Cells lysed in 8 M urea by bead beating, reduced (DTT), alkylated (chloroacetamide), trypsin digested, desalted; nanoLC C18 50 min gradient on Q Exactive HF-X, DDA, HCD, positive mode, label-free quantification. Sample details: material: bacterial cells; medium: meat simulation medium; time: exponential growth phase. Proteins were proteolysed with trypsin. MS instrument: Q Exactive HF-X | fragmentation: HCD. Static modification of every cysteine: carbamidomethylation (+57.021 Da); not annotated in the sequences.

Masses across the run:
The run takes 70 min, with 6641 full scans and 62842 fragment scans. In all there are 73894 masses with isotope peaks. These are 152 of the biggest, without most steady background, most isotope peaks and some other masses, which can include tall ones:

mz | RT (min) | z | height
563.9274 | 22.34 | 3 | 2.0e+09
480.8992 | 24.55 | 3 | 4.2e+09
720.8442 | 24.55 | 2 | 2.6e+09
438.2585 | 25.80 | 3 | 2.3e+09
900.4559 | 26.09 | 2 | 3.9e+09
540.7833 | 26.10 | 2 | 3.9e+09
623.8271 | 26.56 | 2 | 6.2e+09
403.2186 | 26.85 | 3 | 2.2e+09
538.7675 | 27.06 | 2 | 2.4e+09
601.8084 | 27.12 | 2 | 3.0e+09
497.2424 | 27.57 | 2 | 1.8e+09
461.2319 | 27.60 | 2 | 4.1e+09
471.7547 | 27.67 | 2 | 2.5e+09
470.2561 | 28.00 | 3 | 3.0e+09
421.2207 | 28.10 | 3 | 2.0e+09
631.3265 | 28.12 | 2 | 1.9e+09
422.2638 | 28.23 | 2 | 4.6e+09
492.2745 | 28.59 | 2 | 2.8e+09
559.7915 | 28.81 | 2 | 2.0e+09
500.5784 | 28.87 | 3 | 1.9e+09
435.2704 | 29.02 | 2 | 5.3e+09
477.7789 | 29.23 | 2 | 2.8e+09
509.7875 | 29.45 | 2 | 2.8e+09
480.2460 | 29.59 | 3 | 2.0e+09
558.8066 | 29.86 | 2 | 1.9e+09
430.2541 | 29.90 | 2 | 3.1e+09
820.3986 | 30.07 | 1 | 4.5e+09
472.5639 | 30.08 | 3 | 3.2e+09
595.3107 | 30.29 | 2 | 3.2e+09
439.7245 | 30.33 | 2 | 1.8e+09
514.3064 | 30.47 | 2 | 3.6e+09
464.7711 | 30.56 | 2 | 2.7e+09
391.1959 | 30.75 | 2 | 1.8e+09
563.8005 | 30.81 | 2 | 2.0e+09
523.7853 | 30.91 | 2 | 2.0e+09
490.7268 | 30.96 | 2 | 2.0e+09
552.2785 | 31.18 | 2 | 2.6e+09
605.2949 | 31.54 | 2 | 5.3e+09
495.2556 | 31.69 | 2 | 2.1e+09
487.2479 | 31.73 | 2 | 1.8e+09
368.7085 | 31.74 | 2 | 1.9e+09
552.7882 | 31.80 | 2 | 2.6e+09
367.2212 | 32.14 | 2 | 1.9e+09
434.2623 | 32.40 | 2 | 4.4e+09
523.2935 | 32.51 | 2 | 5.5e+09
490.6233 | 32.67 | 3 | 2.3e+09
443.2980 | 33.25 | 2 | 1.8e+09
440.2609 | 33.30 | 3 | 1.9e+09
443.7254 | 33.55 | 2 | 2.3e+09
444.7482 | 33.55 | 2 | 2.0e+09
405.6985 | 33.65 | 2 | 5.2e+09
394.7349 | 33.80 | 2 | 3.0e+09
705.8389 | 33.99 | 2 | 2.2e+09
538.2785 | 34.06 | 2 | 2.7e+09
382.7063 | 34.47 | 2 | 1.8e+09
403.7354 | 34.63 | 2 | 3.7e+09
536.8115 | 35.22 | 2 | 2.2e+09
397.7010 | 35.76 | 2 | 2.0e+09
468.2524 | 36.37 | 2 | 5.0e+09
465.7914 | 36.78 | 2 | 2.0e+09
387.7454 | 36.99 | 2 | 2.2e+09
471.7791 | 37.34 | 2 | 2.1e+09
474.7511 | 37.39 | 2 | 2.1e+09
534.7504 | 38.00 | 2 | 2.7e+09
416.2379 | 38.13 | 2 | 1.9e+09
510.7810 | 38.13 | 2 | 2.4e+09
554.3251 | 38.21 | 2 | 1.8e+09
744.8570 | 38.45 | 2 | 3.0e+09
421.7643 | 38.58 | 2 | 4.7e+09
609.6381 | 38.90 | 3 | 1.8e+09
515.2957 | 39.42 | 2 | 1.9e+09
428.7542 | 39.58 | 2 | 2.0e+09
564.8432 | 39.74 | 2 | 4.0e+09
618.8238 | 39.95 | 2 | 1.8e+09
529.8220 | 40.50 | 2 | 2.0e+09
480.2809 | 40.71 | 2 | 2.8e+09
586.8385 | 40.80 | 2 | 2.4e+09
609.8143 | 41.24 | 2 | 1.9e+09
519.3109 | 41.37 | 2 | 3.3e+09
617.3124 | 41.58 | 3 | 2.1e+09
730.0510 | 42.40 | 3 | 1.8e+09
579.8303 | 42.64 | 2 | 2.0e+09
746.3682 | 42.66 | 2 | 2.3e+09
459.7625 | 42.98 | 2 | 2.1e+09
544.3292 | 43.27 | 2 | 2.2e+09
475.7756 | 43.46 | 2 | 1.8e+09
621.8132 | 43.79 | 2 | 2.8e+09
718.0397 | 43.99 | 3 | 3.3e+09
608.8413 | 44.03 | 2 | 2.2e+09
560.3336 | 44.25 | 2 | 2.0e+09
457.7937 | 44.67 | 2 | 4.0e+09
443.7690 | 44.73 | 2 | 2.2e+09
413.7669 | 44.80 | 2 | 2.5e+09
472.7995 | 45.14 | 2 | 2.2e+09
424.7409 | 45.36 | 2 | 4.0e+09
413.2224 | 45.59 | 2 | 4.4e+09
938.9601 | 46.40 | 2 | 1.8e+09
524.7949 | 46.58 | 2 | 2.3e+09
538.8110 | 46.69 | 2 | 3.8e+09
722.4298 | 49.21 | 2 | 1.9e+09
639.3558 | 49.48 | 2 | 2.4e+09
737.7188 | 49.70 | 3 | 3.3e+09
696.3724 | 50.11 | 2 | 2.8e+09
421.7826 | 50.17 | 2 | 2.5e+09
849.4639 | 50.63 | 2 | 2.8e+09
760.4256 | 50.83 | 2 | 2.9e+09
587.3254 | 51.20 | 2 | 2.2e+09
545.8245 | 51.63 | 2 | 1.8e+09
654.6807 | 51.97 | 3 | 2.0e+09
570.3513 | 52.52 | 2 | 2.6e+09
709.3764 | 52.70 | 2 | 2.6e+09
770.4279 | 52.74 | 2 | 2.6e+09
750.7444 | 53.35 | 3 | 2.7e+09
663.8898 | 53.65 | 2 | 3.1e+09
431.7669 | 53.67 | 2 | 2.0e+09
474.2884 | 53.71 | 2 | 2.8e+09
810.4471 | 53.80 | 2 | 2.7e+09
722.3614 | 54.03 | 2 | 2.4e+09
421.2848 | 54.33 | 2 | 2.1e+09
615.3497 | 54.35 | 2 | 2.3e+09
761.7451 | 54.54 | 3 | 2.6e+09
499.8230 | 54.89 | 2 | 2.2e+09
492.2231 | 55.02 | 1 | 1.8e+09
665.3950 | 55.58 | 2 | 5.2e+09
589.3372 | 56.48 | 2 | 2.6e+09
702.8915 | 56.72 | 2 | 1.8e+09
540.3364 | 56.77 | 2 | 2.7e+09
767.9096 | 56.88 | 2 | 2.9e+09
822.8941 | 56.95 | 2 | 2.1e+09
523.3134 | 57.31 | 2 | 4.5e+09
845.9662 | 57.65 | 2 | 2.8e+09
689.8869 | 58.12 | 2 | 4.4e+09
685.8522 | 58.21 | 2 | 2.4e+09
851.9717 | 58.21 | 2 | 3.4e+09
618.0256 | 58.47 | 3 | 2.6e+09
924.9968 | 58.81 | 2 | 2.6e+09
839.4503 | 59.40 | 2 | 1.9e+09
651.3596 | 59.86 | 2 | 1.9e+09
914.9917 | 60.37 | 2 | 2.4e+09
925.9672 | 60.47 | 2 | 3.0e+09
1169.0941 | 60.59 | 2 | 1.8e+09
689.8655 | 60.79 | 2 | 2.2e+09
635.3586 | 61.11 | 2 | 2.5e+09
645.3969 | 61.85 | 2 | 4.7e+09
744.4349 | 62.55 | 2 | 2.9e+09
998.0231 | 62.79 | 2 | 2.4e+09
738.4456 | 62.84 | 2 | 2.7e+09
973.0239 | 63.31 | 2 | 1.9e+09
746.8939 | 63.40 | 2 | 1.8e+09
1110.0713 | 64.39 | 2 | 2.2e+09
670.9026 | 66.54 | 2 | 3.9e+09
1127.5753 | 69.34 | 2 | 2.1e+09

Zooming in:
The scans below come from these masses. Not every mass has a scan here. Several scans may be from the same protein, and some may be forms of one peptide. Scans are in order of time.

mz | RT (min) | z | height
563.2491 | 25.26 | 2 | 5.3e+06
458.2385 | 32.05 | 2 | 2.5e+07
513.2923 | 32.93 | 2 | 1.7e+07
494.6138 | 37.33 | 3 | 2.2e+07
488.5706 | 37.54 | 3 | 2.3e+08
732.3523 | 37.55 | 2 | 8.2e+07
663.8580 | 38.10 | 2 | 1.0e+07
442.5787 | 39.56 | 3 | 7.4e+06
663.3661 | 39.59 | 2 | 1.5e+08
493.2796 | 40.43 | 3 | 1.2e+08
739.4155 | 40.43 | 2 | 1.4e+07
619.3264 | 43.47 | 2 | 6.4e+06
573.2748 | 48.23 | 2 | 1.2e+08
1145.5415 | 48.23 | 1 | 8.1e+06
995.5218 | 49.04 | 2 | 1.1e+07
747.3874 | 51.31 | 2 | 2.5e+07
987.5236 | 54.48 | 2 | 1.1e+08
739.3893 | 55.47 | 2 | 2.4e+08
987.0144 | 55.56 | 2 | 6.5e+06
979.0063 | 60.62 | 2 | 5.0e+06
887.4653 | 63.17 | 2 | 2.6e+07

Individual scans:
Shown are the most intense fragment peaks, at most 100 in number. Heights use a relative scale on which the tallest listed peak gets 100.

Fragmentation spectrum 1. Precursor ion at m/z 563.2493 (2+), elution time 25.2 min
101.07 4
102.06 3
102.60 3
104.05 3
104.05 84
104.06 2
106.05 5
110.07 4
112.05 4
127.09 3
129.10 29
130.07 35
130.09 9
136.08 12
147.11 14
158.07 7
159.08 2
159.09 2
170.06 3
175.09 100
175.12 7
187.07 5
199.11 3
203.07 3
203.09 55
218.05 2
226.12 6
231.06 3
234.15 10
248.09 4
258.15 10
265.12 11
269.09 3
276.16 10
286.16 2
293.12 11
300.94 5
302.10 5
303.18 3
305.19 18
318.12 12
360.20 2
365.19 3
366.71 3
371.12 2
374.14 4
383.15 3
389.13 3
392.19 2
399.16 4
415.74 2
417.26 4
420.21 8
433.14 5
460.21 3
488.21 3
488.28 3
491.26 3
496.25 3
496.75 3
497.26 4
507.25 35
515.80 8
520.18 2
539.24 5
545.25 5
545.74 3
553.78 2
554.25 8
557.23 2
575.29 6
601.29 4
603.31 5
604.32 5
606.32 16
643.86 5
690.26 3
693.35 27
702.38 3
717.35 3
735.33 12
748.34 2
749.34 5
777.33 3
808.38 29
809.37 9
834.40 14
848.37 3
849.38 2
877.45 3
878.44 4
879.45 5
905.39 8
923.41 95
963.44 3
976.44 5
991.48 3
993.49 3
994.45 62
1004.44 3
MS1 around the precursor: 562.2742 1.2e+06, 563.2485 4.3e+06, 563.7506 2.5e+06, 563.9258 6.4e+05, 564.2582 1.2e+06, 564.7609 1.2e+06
Rank 1: MADN[Deamidated]SVSDASK (99%)
From: Aldo/keto reductase (RAK27_00515, A0AAW9JP74)
Peaks accounted for:
104.05	Imm-M
129.10	y1-H2O
130.09	y1-NH3
147.11	y1
159.08	internal AS
175.09	a2
187.07	internal AD
203.07	internal N[Deamidated]S
203.09	b2
231.06	internal DN[Deamidated]
234.15	y2
302.10	internal ADN[Deamidated]
305.19	y3
318.12	b3
389.13	internal ADN[Deamidated]S
420.21	y4
433.14	b4
507.25	y5
520.18	b5
606.32	y6
693.35	y7
808.38	y8
905.39	y9-H2O
923.41	y9
976.44	y10-H2O
994.45	y10

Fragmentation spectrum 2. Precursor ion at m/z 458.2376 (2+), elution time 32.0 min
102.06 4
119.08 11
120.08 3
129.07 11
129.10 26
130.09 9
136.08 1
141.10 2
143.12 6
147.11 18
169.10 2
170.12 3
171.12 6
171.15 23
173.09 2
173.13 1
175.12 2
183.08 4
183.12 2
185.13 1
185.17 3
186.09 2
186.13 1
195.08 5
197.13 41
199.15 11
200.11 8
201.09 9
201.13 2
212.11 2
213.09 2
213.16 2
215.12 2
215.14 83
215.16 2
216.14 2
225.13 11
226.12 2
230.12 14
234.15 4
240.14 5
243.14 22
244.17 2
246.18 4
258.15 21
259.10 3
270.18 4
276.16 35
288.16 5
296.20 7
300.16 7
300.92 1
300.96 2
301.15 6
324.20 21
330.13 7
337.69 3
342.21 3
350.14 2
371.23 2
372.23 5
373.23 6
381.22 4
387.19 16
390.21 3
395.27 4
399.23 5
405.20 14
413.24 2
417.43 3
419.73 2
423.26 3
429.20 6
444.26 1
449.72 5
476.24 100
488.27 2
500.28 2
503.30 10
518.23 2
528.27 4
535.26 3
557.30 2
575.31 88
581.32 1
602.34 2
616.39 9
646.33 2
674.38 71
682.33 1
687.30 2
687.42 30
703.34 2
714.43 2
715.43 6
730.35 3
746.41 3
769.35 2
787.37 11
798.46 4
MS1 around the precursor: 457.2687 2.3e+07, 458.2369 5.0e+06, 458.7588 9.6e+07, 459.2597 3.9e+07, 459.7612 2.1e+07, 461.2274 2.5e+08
Rank 1: KGSFDFSK (90%)
From: Aldo/keto reductase (RAK27_00515, A0AAW9JP74)
Peaks accounted for:
120.08	Imm-F
129.10	y1-H2O
130.09	y1-NH3
147.11	y1
169.10	b2-NH3
186.13	b2
234.15	y2
381.22	y3
449.72	precursor-NH3++
518.23	b5-NH3
535.26	b5
682.33	b6
730.35	y6
769.35	b7
787.37	y7
Apparently also in the isolation window: TQAILNTR, charge 2, m/z 458.77; its peaks: y1 175.12, b2 230.12, b3 301.15, y3 390.21, y4 503.30, y5 616.39, y6 687.42

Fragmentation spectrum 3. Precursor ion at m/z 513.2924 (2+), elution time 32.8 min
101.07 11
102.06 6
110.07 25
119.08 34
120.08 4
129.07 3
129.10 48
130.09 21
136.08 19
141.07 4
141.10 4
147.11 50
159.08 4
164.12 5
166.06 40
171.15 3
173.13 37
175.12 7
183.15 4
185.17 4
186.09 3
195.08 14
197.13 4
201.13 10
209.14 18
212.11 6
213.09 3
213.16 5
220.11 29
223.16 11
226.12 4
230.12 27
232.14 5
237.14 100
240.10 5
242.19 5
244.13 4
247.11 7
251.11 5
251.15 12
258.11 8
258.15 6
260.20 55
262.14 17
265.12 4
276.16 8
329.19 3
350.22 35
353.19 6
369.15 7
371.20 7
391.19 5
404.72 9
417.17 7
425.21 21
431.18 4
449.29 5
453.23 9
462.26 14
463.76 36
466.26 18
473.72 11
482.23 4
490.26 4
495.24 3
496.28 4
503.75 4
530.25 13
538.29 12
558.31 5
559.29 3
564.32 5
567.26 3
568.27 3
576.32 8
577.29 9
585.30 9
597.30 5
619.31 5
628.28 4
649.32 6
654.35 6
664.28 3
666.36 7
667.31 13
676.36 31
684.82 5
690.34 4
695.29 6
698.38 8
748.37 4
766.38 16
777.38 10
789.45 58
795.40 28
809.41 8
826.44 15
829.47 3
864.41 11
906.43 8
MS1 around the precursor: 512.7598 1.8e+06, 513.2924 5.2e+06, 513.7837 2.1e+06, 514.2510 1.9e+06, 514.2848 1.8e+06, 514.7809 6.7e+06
Rank 1: VHIVDSDIK (99%)
From: DUF3290 domain-containing protein (RAK27_11060, A0AAW9JX49)
Peaks accounted for:
110.07	Imm-H
129.10	y1-H2O
130.09	y1-NH3
147.11	y1
209.14	a2
237.14	b2
242.19	y2-H2O
260.20	y2
350.22	b3
417.17	internal VDSD
431.18	internal DSDI
449.29	b4
462.26	y4
463.76	y8++
564.32	b5
577.29	y5
676.36	y6
748.37	b7-H2O
766.38	b7
789.45	y7
Apparently also in the isolation window: KVFNSVSSAEVDEK, charge 3, m/z 513.60; its peaks: y3 391.19, y4 490.26, b5 576.32, y5 619.31, y6 690.34, y8 864.41

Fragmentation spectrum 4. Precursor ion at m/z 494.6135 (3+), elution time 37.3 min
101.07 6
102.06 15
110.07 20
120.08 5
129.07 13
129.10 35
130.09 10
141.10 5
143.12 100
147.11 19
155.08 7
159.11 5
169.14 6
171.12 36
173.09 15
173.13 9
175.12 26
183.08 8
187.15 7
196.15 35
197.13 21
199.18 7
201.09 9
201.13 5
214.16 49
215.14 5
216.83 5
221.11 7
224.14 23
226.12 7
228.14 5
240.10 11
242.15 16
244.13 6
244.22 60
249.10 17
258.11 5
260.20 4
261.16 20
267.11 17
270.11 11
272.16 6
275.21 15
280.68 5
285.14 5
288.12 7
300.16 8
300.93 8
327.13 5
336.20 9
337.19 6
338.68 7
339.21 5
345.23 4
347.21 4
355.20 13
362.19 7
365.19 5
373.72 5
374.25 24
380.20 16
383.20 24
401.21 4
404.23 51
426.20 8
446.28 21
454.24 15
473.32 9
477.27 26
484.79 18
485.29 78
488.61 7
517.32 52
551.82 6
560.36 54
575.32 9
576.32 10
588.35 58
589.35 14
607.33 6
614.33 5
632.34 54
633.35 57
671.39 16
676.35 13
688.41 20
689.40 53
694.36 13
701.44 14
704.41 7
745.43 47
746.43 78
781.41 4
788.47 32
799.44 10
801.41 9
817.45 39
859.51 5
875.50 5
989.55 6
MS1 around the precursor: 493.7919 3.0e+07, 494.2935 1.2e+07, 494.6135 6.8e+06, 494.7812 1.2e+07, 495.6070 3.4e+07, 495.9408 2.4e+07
Rank 1: EHIINSVEGSLKR (99%)
From: Aldo/keto reductase (RAK27_00515, A0AAW9JP74)
Peaks accounted for:
102.06	a1
110.07	Imm-H
175.12	y1
249.10	b2-H2O
267.11	b2
280.68	y5++
336.20	y6-H2O++
338.68	b6-H2O++
362.19	b3-H2O
380.20	b3
488.61	precursor-H2O+++
551.82	y10++
560.36	y5
607.33	b5
671.39	y6-H2O
676.35	b6-H2O
689.40	y6
694.36	b6
788.47	y7
875.50	y8
989.55	y9
Apparently also in the isolation window: QLLGETAVR, charge 2, m/z 493.79; its peaks: b2 242.15, y3 345.23, y4 446.28, y5 575.32, y6 632.34, y7 745.43

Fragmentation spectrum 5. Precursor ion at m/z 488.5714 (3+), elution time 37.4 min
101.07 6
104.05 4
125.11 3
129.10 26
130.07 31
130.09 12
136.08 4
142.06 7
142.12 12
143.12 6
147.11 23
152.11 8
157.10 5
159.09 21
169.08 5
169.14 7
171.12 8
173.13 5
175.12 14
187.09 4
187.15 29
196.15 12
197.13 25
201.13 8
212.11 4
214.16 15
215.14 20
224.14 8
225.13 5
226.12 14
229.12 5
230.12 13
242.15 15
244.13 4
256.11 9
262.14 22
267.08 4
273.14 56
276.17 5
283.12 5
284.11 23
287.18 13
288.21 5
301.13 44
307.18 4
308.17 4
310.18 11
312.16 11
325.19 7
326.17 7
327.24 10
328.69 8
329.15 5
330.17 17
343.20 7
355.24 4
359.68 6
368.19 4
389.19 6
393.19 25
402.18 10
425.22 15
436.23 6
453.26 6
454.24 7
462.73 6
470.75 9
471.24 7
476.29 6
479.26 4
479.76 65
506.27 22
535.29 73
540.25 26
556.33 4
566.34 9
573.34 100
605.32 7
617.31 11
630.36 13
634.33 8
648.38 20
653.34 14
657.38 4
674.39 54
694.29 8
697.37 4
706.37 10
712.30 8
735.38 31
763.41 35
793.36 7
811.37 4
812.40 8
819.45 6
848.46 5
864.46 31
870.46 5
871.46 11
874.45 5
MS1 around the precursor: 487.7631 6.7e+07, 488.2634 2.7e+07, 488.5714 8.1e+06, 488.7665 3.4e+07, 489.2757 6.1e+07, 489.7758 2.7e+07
Rank 1: SIDHDGSVLDYSR (90%)
From: Aldo/keto reductase (RAK27_00515, A0AAW9JP74)
Peaks accounted for:
136.08	Imm-Y
173.13	a2
175.12	y1
201.13	b2
368.19	y6-NH3++
425.22	y3
462.73	b9++
540.25	y4
653.34	y5
694.29	b7-H2O
712.30	b7
735.38	y6-NH3
793.36	b8-H2O
811.37	b8
Apparently also in the isolation window: LTDIPQYK, charge 2, m/z 489.28; its peaks: y1 147.11, b2 215.14, y2 310.18, b3 330.17, y4 535.29, y5 648.38, y6 763.41, y7 864.46

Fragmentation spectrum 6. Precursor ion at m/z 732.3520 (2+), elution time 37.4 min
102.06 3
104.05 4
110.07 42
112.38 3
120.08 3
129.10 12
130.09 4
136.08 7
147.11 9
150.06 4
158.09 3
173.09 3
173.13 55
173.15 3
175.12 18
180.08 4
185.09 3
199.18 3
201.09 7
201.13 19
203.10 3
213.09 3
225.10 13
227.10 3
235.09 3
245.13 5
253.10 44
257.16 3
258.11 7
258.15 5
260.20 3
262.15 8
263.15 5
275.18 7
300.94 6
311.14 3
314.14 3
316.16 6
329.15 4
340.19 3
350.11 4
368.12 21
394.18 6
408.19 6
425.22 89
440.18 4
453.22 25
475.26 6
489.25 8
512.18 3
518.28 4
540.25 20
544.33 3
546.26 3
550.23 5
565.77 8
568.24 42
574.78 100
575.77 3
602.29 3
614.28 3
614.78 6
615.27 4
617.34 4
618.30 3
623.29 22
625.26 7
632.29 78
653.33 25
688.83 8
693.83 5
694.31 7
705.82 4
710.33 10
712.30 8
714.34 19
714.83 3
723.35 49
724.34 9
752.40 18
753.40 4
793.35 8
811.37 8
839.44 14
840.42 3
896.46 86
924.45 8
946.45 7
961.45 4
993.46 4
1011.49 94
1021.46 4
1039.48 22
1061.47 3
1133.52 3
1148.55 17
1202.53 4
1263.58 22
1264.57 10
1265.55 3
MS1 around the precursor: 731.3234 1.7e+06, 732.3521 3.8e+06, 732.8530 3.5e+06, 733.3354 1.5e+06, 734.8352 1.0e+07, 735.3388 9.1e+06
Same neutral mass as scan 5, at another charge and at about the same time. Recurring here: scan 5's b2, b7, b8, y1, y3, y4 and y5.
Rank 1: SIDHDGSVLDYSR (99%)
From: Aldo/keto reductase (RAK27_00515, A0AAW9JP74)
Peaks accounted for:
110.07	Imm-H
136.08	Imm-Y
158.09	y1-NH3
173.13	a2
175.12	y1
201.13	b2
225.10	internal DH-CO
245.13	y2-NH3
253.10	internal DH
262.15	y2
316.16	b3
368.12	internal DHD
408.19	y3-NH3
425.22	y3
453.22	b4
540.25	y4
550.23	b5-H2O
565.77	y10-H2O++
568.24	b5
574.78	y10++
623.29	y11-H2O++
625.26	b6
632.29	y11++
653.33	y5
688.83	y12++
712.30	b7
723.35	precursor-H2O++
752.40	y6
793.35	b8-H2O
811.37	b8
839.44	y7
896.46	y8
924.45	b9
1011.49	y9
1021.46	b10-H2O
1039.48	b10
1148.55	y10
1263.58	y11

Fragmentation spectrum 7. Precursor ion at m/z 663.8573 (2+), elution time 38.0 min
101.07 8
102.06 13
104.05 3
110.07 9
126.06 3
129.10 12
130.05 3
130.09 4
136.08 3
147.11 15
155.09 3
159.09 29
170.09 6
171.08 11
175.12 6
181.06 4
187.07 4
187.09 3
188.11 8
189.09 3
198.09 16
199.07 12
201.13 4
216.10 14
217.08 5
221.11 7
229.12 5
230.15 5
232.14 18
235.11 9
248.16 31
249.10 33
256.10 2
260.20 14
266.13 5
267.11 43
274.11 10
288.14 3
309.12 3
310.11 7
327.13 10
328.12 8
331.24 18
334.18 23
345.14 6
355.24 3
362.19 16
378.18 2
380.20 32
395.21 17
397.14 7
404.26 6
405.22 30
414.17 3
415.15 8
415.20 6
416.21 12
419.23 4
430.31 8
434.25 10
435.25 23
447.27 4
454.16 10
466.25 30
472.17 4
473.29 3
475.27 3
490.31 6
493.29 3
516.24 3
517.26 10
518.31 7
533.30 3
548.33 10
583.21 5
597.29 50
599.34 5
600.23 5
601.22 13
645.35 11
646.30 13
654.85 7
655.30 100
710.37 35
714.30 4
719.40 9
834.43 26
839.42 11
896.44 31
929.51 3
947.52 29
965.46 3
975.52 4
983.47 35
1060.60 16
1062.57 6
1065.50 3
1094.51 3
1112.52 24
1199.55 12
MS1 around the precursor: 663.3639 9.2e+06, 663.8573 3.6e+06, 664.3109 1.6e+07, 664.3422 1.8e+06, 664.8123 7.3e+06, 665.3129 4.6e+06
Against scan 4, the neutral mass is about 155.12 Da lighter. The peaks in common include that scan's b2 and b3. Shifted by that mass: scan 4's y9 to 834.43 (y8 here).
Rank 1: EHIIN[Deamidated]SVEGSLK (99%)
From: Aldo/keto reductase (RAK27_00515, A0AAW9JP74)
Peaks accounted for:
102.06	a1
110.07	Imm-H
129.10	y1-H2O
130.09	y1-NH3
147.11	y1
249.10	b2-H2O
256.10	internal EGS-H2O
260.20	y2
267.11	b2
274.11	internal EGS
362.19	b3-H2O
380.20	b3
404.26	y4
475.27	b4-H2O
493.29	b4
533.30	y5
599.34	y11++
654.85	precursor-H2O++
719.40	y7
834.43	y8
929.51	y9-H2O
947.52	y9
1060.60	y10

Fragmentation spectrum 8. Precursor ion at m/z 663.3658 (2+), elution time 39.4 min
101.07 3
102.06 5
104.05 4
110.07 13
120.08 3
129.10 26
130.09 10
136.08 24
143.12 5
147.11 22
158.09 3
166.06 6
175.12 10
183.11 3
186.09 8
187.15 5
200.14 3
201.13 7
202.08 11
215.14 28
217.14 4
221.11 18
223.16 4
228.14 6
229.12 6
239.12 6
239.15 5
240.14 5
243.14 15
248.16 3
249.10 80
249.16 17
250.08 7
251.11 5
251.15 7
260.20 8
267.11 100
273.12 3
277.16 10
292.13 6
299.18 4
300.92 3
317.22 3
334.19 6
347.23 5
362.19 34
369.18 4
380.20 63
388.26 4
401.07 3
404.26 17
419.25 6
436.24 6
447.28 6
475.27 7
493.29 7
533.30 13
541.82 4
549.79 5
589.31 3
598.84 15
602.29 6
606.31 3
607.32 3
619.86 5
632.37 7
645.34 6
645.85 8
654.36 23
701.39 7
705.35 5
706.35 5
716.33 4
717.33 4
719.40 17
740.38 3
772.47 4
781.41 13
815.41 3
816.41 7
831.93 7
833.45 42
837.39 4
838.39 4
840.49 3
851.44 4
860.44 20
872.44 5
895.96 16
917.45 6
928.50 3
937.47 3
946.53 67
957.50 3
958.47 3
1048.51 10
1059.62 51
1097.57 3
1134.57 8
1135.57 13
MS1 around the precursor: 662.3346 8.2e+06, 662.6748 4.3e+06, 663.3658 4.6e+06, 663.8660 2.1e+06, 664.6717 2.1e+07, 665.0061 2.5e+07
Compared with scan 7, this peptide measures about 0.98 Da lighter. Shared peaks include that scan's b2, b3, b4, y1, y2, y4, y5 and y7. Shifted by that mass, divided by the ion's charge: that scan's y8 to 833.45, y9 to 946.53, y10 to 1059.62, y11++ to 598.84.
Rank 1: EHIINSVEGSLK (99%)
From: Aldo/keto reductase (RAK27_00515, A0AAW9JP74)
Peaks accounted for:
102.06	a1
110.07	Imm-H
129.10	y1-H2O
130.09	y1-NH3
147.11	y1
183.11	internal SL-H2O
200.14	internal IN-CO
201.13	internal SL
202.08	internal NS
223.16	internal HI-CO
228.14	internal IN
229.12	internal VE
239.12	a2
249.10	b2-H2O
251.15	internal HI
260.20	y2
267.11	b2
347.23	y3
362.19	b3-H2O
380.20	b3
404.26	y4
475.27	b4-H2O
493.29	b4
533.30	y5
589.31	b5-H2O
598.84	y11++
607.32	b5
632.37	y6
654.36	precursor-H2O++
701.39	y7-H2O
719.40	y7
816.41	y8-NH3
833.45	y8
946.53	y9
1059.62	y10

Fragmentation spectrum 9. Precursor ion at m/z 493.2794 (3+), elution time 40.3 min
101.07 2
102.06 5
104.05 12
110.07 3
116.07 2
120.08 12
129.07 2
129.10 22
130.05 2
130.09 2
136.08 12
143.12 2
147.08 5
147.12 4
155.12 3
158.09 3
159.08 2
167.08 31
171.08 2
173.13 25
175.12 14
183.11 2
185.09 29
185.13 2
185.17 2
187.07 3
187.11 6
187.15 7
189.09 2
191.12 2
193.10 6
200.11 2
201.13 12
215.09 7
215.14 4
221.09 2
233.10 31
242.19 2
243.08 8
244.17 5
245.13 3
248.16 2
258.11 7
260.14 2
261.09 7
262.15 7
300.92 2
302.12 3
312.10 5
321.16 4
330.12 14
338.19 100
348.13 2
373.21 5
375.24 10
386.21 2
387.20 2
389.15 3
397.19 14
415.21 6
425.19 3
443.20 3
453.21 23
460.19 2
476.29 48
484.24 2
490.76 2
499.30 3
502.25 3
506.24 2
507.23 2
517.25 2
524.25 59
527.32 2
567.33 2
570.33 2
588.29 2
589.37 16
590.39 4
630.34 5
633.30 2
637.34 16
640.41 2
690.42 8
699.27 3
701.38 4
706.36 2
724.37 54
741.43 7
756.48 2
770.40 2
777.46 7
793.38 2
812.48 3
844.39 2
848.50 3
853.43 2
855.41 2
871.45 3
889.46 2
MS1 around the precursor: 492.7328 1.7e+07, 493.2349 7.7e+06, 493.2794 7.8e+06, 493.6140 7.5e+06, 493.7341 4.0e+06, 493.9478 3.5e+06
Rank 1: IKDAAMASTITLSR (99%)
From: Aldo/keto reductase (RAK27_00515, A0AAW9JP74)
Peaks accounted for:
104.05	Imm-M
158.09	y1-NH3
175.12	y1
242.19	b2
245.13	y2-NH3
262.15	y2
375.24	y3
476.29	y4
499.30	b5
589.37	y5
630.34	b6
690.42	y6
701.38	b7
770.40	b8-H2O
777.46	y7
871.45	b9-H2O
889.46	b9
Apparently also in the isolation window: EMSLADYR, charge 2, m/z 492.73; its peaks: b2 261.09, y2 338.19, b3 348.13, y3 453.21, y4 524.25, y5 637.34, y6 724.37, y7 855.41

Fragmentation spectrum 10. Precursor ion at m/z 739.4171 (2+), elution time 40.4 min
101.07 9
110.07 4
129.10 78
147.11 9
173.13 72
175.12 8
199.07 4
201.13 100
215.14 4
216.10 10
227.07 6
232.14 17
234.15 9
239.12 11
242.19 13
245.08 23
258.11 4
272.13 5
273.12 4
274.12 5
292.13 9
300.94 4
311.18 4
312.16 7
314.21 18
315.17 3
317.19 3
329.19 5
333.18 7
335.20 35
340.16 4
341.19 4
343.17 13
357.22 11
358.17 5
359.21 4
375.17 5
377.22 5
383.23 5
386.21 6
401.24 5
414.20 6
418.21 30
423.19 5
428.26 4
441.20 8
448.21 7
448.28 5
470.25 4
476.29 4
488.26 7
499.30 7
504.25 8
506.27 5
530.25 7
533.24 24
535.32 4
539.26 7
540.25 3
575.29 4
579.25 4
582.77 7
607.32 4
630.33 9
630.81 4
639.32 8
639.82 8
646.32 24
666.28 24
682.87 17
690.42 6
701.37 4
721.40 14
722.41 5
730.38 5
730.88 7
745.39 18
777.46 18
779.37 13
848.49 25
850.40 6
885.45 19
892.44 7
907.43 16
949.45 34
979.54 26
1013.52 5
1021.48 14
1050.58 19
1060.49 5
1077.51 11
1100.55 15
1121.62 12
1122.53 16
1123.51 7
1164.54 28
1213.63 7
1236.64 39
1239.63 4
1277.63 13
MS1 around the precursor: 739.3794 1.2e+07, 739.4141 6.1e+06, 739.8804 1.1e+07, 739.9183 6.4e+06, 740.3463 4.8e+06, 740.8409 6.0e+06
The same neutral mass as scan 9, in a different charge state and at about the same time. The peaks in common include scan 9's b2, b5, b7, y1, y4, y6 and y7.
Rank 1: IKDAAMASTITLSR (99%)
From: Aldo/keto reductase (RAK27_00515, A0AAW9JP74)
Peaks accounted for:
175.12	y1
242.19	b2
357.22	b3
428.26	b4
476.29	y4
499.30	b5
682.87	y13++
690.42	y6
701.37	b7
777.46	y7
848.49	y8
979.54	y9
1050.58	y10
1121.62	y11
1236.64	y12
Apparently also in the isolation window: TVLSQGM[Oxidation]VLDGEGR, charge 2, m/z 739.38; its peaks: b2 201.13, y2 232.14, b3 314.21, b4 401.24, y4 418.21, y5 533.24, y6 646.32, y7 745.39, y8 892.44, y9 949.45, y10 1077.51, y11 1164.54, y12 1277.63

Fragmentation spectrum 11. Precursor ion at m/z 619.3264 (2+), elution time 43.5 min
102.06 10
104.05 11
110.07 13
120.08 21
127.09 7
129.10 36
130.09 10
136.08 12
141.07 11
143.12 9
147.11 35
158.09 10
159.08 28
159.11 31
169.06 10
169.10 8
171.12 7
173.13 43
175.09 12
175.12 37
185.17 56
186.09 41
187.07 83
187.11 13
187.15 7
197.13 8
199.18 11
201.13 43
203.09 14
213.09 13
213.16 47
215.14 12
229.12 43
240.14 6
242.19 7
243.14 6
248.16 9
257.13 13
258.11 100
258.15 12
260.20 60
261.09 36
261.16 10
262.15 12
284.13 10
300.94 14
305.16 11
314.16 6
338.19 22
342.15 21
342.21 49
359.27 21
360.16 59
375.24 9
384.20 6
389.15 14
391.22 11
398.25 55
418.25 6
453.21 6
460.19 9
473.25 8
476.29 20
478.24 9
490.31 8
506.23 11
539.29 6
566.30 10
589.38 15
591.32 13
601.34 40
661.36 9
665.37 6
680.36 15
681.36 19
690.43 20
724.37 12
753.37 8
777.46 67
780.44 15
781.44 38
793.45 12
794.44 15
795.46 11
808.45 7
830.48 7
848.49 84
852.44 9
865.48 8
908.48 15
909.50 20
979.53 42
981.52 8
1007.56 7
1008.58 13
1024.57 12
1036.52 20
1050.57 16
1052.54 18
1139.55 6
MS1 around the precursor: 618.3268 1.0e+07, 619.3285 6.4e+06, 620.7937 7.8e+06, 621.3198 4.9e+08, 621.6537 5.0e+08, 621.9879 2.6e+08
Rank 1: DAAMASTITLSR selected as M+1 (99%)
From: Aldo/keto reductase (RAK27_00515, A0AAW9JP74)
Peaks accounted for:
104.05	Imm-M
158.09	y1-NH3
159.08	a2
169.06	b2-H2O
175.12	y1
187.07	b2
258.11	b3
262.15	y2
375.24	y3
389.15	b4
460.19	b5
476.29	y4
589.38	y5
690.43	y6
777.46	y7
830.48	y8-H2O
848.49	y8
979.53	y9
1050.57	y10

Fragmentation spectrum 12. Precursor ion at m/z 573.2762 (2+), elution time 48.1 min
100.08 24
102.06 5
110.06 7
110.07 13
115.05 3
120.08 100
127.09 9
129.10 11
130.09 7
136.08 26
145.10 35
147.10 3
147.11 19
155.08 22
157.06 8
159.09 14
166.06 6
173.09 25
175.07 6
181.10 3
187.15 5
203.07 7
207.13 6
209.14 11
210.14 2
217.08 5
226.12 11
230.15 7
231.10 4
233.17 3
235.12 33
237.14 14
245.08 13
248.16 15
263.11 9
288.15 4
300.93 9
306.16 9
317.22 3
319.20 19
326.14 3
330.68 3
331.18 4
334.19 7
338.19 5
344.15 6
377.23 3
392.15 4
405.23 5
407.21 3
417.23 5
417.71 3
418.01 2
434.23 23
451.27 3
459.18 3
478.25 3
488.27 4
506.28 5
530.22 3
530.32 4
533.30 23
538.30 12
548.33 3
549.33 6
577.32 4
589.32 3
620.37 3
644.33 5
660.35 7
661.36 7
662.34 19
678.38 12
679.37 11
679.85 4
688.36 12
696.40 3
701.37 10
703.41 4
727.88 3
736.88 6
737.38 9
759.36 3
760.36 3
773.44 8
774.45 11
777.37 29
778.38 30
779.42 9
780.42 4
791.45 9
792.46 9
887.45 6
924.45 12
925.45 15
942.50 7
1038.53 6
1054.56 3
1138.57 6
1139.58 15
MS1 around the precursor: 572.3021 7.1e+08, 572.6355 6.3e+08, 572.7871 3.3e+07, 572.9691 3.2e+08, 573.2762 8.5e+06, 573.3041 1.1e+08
Rank 1: EEWYSIYR (90%)
From: Aldo/keto reductase (RAK27_00515, A0AAW9JP74)
Peaks accounted for:
102.06	a1
136.08	Imm-Y
159.09	Imm-W
231.10	a2
338.19	y2
451.27	y3
538.30	y4
701.37	y5
887.45	y6
Apparently also in the isolation window: ATAPHVTLFDEVDATK, charge 3, m/z 572.30; its peaks: y1 147.11, b2 173.09, y2 248.16, y3 319.20, y4 434.23, b5 478.25, y5 533.30, b6 577.32, y6 662.34, y7 777.37, b8 791.45, y8 924.45, y10 1138.57

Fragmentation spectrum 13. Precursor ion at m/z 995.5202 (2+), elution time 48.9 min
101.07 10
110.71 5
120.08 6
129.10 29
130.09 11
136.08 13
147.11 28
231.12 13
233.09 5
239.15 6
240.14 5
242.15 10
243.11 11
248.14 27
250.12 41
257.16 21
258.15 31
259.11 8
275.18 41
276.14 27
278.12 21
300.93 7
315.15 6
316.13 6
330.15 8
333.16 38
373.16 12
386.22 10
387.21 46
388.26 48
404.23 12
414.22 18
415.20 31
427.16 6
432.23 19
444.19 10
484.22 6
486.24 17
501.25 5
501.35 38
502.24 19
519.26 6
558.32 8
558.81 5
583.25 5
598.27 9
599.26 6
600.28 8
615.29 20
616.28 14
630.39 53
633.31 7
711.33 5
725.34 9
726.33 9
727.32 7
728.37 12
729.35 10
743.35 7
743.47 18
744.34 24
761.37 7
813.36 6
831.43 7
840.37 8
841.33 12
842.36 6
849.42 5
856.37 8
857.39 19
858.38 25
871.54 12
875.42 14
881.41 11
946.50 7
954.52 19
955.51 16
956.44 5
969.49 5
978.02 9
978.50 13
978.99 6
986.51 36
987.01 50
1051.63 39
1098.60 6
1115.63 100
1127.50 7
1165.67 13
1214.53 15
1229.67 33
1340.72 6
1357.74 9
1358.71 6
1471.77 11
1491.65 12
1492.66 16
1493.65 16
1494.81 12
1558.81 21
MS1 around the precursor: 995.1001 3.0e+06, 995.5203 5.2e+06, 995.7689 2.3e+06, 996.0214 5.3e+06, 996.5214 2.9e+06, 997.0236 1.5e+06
Rank 1: QFGVSNQNPM[Oxidation]QIELLQK (99%)
From: Aldo/keto reductase (RAK27_00515, A0AAW9JP74)
Peaks accounted for:
101.07	a1
120.08	Imm-F
129.10	y1-H2O
130.09	y1-NH3
147.11	y1
242.15	internal QI
243.11	internal NQ
248.14	a2
257.16	y2-H2O
258.15	y2-NH3
259.11	b2-NH3
275.18	y2
276.14	b2
315.15	b3-H2O
316.13	b3-NH3
330.15	internal SNQ
333.16	b3
373.16	internal PM[Oxidation]Q
388.26	y3
404.23	a4
414.22	b4-H2O
415.20	b4-NH3
432.23	b4
444.19	internal SNQN
486.24	internal PM[Oxidation]QI
501.25	b5-H2O
501.35	y4
502.24	b5-NH3
519.26	b5
558.32	y9++
615.29	b6-H2O
616.28	b6-NH3
630.39	y5
633.31	b6
728.37	internal PM[Oxidation]QIEL
743.35	b7-H2O
743.47	y6
744.34	b7-NH3
761.37	b7
857.39	b8-H2O
858.38	b8-NH3
871.54	y7
875.42	b8
986.51	precursor-H2O++
987.01	precursor-NH3++
1051.63	y9-CH4SO
1098.60	y9-NH3
1115.63	y9
1165.67	y10-CH4SO
1229.67	y10
1340.72	y11-NH3
1357.74	y11
1471.77	y12
1494.81	y13-CH4SO
1558.81	y13

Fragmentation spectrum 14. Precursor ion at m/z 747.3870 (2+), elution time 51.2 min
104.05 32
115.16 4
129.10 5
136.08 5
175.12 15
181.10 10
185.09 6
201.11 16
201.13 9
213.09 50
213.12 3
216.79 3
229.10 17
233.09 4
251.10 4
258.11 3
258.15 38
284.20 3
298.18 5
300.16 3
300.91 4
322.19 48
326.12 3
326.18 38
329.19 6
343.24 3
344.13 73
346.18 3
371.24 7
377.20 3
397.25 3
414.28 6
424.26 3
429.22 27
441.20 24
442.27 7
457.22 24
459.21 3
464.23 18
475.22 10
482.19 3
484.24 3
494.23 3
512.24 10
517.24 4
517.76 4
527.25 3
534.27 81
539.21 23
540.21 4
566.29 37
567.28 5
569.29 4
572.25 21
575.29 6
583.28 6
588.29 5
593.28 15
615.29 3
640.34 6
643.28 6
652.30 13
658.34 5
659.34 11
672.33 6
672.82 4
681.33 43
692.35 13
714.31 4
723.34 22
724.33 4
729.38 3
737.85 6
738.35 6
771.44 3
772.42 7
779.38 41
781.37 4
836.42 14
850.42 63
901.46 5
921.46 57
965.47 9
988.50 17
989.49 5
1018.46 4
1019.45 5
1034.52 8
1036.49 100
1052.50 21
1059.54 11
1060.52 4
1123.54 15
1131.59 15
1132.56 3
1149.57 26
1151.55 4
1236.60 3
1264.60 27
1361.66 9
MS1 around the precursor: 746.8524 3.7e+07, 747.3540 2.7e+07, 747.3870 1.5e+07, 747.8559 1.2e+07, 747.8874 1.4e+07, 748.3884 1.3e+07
Rank 1: SGLLASEIALGCM[Oxidation]R (99%)
From: Aldo/keto reductase (RAK27_00515, A0AAW9JP74)
Peaks accounted for:
104.05	Imm-M
175.12	y1
258.15	b3
343.24	a4
371.24	b4
414.28	a5
424.26	b5-H2O
442.27	b5
475.22	y4-CH4SO
482.19	y3
539.21	y4
640.34	b7-H2O
652.30	y5
659.34	y6-CH4SO
723.34	y6
771.44	b8
772.42	y7-CH4SO
836.42	y7
965.47	y8
988.50	y9-CH4SO
1052.50	y9
1059.54	y10-CH4SO
1123.54	y10

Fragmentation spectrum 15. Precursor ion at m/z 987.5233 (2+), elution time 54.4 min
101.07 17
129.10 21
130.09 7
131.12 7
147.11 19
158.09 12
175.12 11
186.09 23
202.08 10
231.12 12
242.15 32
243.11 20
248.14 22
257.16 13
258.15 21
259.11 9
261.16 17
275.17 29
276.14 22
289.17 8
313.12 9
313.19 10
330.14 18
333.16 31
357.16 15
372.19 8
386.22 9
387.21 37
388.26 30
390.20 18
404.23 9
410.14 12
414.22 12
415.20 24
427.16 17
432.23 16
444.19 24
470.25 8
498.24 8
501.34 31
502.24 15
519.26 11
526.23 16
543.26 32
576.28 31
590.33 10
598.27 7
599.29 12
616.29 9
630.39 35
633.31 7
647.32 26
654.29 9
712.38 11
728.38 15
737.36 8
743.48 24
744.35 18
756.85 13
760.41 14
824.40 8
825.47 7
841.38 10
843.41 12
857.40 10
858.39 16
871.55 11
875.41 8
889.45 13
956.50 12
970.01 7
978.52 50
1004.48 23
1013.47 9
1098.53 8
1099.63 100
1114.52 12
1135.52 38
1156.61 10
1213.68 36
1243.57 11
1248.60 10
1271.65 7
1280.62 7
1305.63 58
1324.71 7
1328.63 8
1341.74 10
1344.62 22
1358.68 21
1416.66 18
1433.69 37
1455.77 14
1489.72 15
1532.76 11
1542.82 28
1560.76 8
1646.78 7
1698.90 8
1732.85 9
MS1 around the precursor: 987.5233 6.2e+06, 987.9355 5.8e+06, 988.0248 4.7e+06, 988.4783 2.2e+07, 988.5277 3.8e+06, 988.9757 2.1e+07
Against scan 13, the neutral mass is about 15.99 Da lighter. Shared peaks include scan 13's b6, b8, y1, y2, y3, y4, y5 and y6. Shifted by that mass: scan 13's y9 to 1099.63, y10 to 1213.68, y11 to 1341.74, y12 to 1455.77, y13 to 1542.82.
Rank 1: QFGVSNQNPMQIELLQK (99%)
From: Aldo/keto reductase (RAK27_00515, A0AAW9JP74)
Peaks accounted for:
101.07	a1
129.10	y1-H2O
130.09	y1-NH3
147.11	y1
248.14	a2
257.16	y2-H2O
258.15	y2-NH3
259.11	b2-NH3
275.17	y2
276.14	b2
330.14	internal SNQ
333.16	b3
357.16	internal PMQ
388.26	y3
404.23	a4
414.22	b4-H2O
415.20	b4-NH3
432.23	b4
444.19	internal SNQN
470.25	internal PMQI
501.34	y4
502.24	b5-NH3
519.26	b5
599.29	internal PMQIE
630.39	y5
633.31	b6
712.38	internal PMQIEL
743.48	y6
744.35	b7-NH3
857.40	b8-H2O
858.39	b8-NH3
875.41	b8
978.52	precursor-H2O++
1099.63	y9
1213.68	y10
1324.71	y11-NH3
1341.74	y11
1455.77	y12
1542.82	y13
1698.90	y15
Apparently also in the isolation window: IQATAMSDSLIDQYYVR, charge 2, m/z 987.50; its peaks: y1 175.12, b2 242.15, b3 313.19, y5 728.38, y6 843.41, y7 956.50, y9 1156.61, y10 1271.65, y11 1358.68, y12 1489.72, y13 1560.76, y15 1732.85

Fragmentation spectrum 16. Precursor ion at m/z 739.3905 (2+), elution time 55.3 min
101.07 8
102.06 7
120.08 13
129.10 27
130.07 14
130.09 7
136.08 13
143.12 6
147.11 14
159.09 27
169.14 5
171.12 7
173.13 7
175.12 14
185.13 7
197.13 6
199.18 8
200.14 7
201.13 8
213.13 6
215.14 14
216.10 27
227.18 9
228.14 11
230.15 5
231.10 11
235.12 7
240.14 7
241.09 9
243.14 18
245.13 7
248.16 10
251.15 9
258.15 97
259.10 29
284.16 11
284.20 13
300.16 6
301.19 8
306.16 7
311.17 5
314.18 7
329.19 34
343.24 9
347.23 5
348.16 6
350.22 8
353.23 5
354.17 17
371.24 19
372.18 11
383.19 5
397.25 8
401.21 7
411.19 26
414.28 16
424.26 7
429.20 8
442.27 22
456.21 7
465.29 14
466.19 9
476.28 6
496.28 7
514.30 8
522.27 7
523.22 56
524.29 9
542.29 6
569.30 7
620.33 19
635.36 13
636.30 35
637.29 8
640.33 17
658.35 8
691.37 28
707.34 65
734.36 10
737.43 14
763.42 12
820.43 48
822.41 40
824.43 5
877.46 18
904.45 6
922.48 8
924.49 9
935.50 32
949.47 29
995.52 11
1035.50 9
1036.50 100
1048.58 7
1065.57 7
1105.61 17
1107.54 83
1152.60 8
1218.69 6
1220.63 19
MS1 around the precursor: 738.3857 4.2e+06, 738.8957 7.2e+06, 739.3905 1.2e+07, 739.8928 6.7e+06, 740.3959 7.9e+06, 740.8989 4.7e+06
Relative to scan 14, the neutral mass is about 15.99 Da lighter. Recurring here: scan 14's b3, b4, b5 and y1. Shifted by that mass: scan 14's y3 to 466.19, y4 to 523.22, y5 to 636.30, y6 to 707.34, y7 to 820.43.
Rank 1: SGLLASEIALGCMR (99%)
From: Aldo/keto reductase (RAK27_00515, A0AAW9JP74)
Peaks accounted for:
102.06	Imm-E
143.12	internal GL-CO
171.12	internal GL
175.12	y1
185.13	internal LA
199.18	internal LL-CO
215.14	internal EI-CO
227.18	internal LL
230.15	a3
240.14	b3-H2O
243.14	internal EI
258.15	b3
284.20	internal GLL
306.16	y2
314.18	internal EIA
343.24	a4
353.23	b4-H2O
371.24	b4
401.21	internal LASE
414.28	a5
424.26	b5-H2O
442.27	b5
466.19	y3
523.22	y4
636.30	y5
658.35	b7
707.34	y6
820.43	y7
949.47	y8
1036.50	y9
1107.54	y10
1220.63	y11
Apparently also in the isolation window: EELGLLMAGSSLEK, charge 2, m/z 738.89; its peaks: y1 147.11, b2 259.10, b3 372.18, b4 429.20, y4 476.28, b5 542.29, y6 620.33, y7 691.37, y8 822.41, y9 935.50, y10 1048.58, y11 1105.61, y12 1218.69

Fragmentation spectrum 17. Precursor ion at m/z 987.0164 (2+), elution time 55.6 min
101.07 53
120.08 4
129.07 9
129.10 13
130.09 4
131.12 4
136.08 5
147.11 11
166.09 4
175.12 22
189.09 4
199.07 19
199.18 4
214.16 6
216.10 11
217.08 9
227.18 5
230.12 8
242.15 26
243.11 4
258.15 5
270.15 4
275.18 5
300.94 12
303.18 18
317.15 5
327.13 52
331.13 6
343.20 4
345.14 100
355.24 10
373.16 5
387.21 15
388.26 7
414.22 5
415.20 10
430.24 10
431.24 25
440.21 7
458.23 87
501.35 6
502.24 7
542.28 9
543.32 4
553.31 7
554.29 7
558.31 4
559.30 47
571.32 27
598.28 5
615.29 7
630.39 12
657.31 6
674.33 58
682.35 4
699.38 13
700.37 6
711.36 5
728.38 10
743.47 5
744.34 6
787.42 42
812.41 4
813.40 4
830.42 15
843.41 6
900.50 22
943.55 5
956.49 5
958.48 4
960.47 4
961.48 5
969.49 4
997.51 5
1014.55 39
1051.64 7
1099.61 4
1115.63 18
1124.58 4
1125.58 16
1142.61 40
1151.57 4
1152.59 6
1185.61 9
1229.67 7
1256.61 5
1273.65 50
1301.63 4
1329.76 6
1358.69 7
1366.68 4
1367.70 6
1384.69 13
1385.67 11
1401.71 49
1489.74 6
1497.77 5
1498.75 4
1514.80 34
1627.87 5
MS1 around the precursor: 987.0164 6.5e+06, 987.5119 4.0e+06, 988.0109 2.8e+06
Rank 1: DTQILQMQNLLDQQQR selected as M+1 (90%)
Peaks accounted for:
101.07	Imm-Q
175.12	y1
189.09	a2
199.07	b2-H2O
199.18	internal IL-CO
214.16	internal QI-CO
217.08	b2
227.18	internal IL
230.12	internal TQ
242.15	internal QI
243.11	internal QN
303.18	y2
317.15	a3
327.13	b3-H2O
343.20	internal TQI
345.14	b3
355.24	internal QIL
414.22	y3-NH3
430.24	a4
431.24	y3
458.23	b4
542.28	y4-NH3
543.32	a5
553.31	b5-H2O
554.29	b5-NH3
559.30	y4
571.32	b5
657.31	y5-NH3
674.33	y5
682.35	b6-NH3
699.38	b6
787.42	y6
812.41	b7-H2O
813.40	b7-NH3
830.42	b7
900.50	y7
958.48	b8
997.51	y8-NH3
1014.55	y8
1125.58	y9-NH3
1142.61	y9
1185.61	b10
1256.61	y10-NH3
1273.65	y10
1384.69	y11-NH3
1401.71	y11
1497.77	y12-NH3
1514.80	y12
1627.87	y13

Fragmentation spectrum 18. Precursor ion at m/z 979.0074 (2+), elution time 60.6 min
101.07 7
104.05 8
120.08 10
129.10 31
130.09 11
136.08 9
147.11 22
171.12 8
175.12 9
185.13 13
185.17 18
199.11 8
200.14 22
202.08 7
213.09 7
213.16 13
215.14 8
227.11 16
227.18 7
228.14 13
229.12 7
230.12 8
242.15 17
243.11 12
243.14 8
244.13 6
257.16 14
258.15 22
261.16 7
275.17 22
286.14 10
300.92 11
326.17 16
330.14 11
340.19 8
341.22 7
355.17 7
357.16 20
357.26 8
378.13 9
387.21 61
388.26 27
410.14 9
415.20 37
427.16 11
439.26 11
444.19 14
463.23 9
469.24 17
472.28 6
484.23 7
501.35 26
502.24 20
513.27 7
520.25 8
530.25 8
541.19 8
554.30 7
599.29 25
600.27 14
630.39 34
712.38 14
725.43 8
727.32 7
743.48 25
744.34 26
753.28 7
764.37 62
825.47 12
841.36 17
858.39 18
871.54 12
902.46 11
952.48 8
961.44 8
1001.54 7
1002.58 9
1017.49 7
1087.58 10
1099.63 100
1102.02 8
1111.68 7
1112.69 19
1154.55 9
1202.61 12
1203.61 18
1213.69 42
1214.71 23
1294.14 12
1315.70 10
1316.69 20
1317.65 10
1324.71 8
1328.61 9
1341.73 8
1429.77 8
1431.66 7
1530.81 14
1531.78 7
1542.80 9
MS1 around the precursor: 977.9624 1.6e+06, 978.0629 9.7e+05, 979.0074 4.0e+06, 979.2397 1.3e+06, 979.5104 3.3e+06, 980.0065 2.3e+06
Against scan 15, the neutral mass is about 17.03 Da lighter. Recurring here: scan 15's y2, y3, y4, y5, y6, y9, y11 and y13. Moved by the same mass: that scan's b4 to 415.20, b5 to 502.24, b8 to 858.39.
Rank 1: [Gln->pyro-Glu]-QFGVSNQNPMQIELLQK (99%)
From: Aldo/keto reductase (RAK27_00515, A0AAW9JP74)
Peaks accounted for:
101.07	Imm-Q
104.05	Imm-M
120.08	Imm-F
129.10	y1-H2O
130.09	y1-NH3
147.11	y1
244.13	internal GVS
257.16	y2-H2O
258.15	y2-NH3
275.17	y2
330.14	internal SNQ
357.16	internal PMQ
387.21	a4
388.26	y3
415.20	b4
444.19	internal SNQN
484.23	b5-H2O
501.35	y4
502.24	b5
599.29	internal PMQIE
630.39	y5
712.38	internal PMQIEL
727.32	b7-NH3
743.48	y6
744.34	b7
841.36	b8-NH3
858.39	b8
871.54	y7
1002.58	y8
1099.63	y9
1324.71	y11-NH3
1341.73	y11
1542.80	y13

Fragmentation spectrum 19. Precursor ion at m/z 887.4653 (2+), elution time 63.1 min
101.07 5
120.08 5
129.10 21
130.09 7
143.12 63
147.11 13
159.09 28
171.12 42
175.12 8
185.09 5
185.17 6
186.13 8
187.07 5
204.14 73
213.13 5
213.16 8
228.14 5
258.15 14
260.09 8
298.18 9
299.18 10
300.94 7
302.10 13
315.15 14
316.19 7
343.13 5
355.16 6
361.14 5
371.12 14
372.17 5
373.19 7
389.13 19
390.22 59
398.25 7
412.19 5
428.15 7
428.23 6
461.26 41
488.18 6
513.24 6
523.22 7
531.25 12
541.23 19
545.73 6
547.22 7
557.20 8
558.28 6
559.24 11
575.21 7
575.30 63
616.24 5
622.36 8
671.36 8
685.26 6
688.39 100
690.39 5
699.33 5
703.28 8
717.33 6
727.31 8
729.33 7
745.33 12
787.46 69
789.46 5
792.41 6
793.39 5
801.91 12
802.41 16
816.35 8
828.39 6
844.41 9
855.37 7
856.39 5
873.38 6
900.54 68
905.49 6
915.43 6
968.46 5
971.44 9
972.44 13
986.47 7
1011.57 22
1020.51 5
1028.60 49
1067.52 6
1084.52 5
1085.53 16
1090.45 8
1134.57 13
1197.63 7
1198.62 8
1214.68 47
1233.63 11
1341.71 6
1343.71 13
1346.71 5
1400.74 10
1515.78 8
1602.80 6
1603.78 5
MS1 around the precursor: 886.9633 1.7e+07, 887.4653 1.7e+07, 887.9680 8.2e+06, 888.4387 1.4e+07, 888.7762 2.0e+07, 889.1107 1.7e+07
Rank 1: no confident match

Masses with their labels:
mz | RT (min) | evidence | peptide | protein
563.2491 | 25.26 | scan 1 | MADN[Deamidated]SVSDASK | Aldo/keto reductase (A0AAW9JP74)
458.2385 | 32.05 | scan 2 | KGSFDFSK | Aldo/keto reductase (A0AAW9JP74)
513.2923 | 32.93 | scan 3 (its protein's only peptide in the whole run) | VHIVDSDIK | DUF3290 domain-containing protein (A0AAW9JX49) (rests on one peptide)
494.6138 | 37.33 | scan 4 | EHIINSVEGSLKR | Aldo/keto reductase (A0AAW9JP74)
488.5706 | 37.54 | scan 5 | SIDHDGSVLDYSR | Aldo/keto reductase (A0AAW9JP74)
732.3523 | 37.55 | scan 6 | SIDHDGSVLDYSR | Aldo/keto reductase (A0AAW9JP74)
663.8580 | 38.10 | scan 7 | EHIIN[Deamidated]SVEGSLK | Aldo/keto reductase (A0AAW9JP74)
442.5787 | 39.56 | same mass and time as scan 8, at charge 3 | EHIINSVEGSLK | Aldo/keto reductase (A0AAW9JP74)
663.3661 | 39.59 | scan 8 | EHIINSVEGSLK | Aldo/keto reductase (A0AAW9JP74)
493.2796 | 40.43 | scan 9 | IKDAAMASTITLSR | Aldo/keto reductase (A0AAW9JP74)
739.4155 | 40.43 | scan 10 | IKDAAMASTITLSR | Aldo/keto reductase (A0AAW9JP74)
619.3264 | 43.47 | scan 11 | DAAMASTITLSR selected as M+1 | Aldo/keto reductase (A0AAW9JP74)
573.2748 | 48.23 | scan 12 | EEWYSIYR | Aldo/keto reductase (A0AAW9JP74)
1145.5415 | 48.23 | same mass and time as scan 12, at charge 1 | EEWYSIYR | Aldo/keto reductase (A0AAW9JP74)
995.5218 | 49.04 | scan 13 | QFGVSNQNPM[Oxidation]QIELLQK | Aldo/keto reductase (A0AAW9JP74)
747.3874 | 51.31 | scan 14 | SGLLASEIALGCM[Oxidation]R | Aldo/keto reductase (A0AAW9JP74)
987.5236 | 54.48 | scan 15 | QFGVSNQNPMQIELLQK | Aldo/keto reductase (A0AAW9JP74)
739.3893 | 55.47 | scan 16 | SGLLASEIALGCMR | Aldo/keto reductase (A0AAW9JP74)
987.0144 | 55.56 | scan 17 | DTQILQMQNLLDQQQR selected as M+1 | -
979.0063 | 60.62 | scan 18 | [Gln->pyro-Glu]-QFGVSNQNPMQIELLQK | Aldo/keto reductase (A0AAW9JP74)
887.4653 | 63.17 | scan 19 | not assigned | -

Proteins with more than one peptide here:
- Scans 1, 2, 4, 5, 6, 7, 8, 9, 10, 11, 12, 13, 14, 15, 16 and 18: 10 peptides of Aldo/keto reductase (RAK27_00515, A0AAW9JP74). These scans cover residues 9-33, 85-105, 143-159, 193-205 and 277-298 of its 305 residues.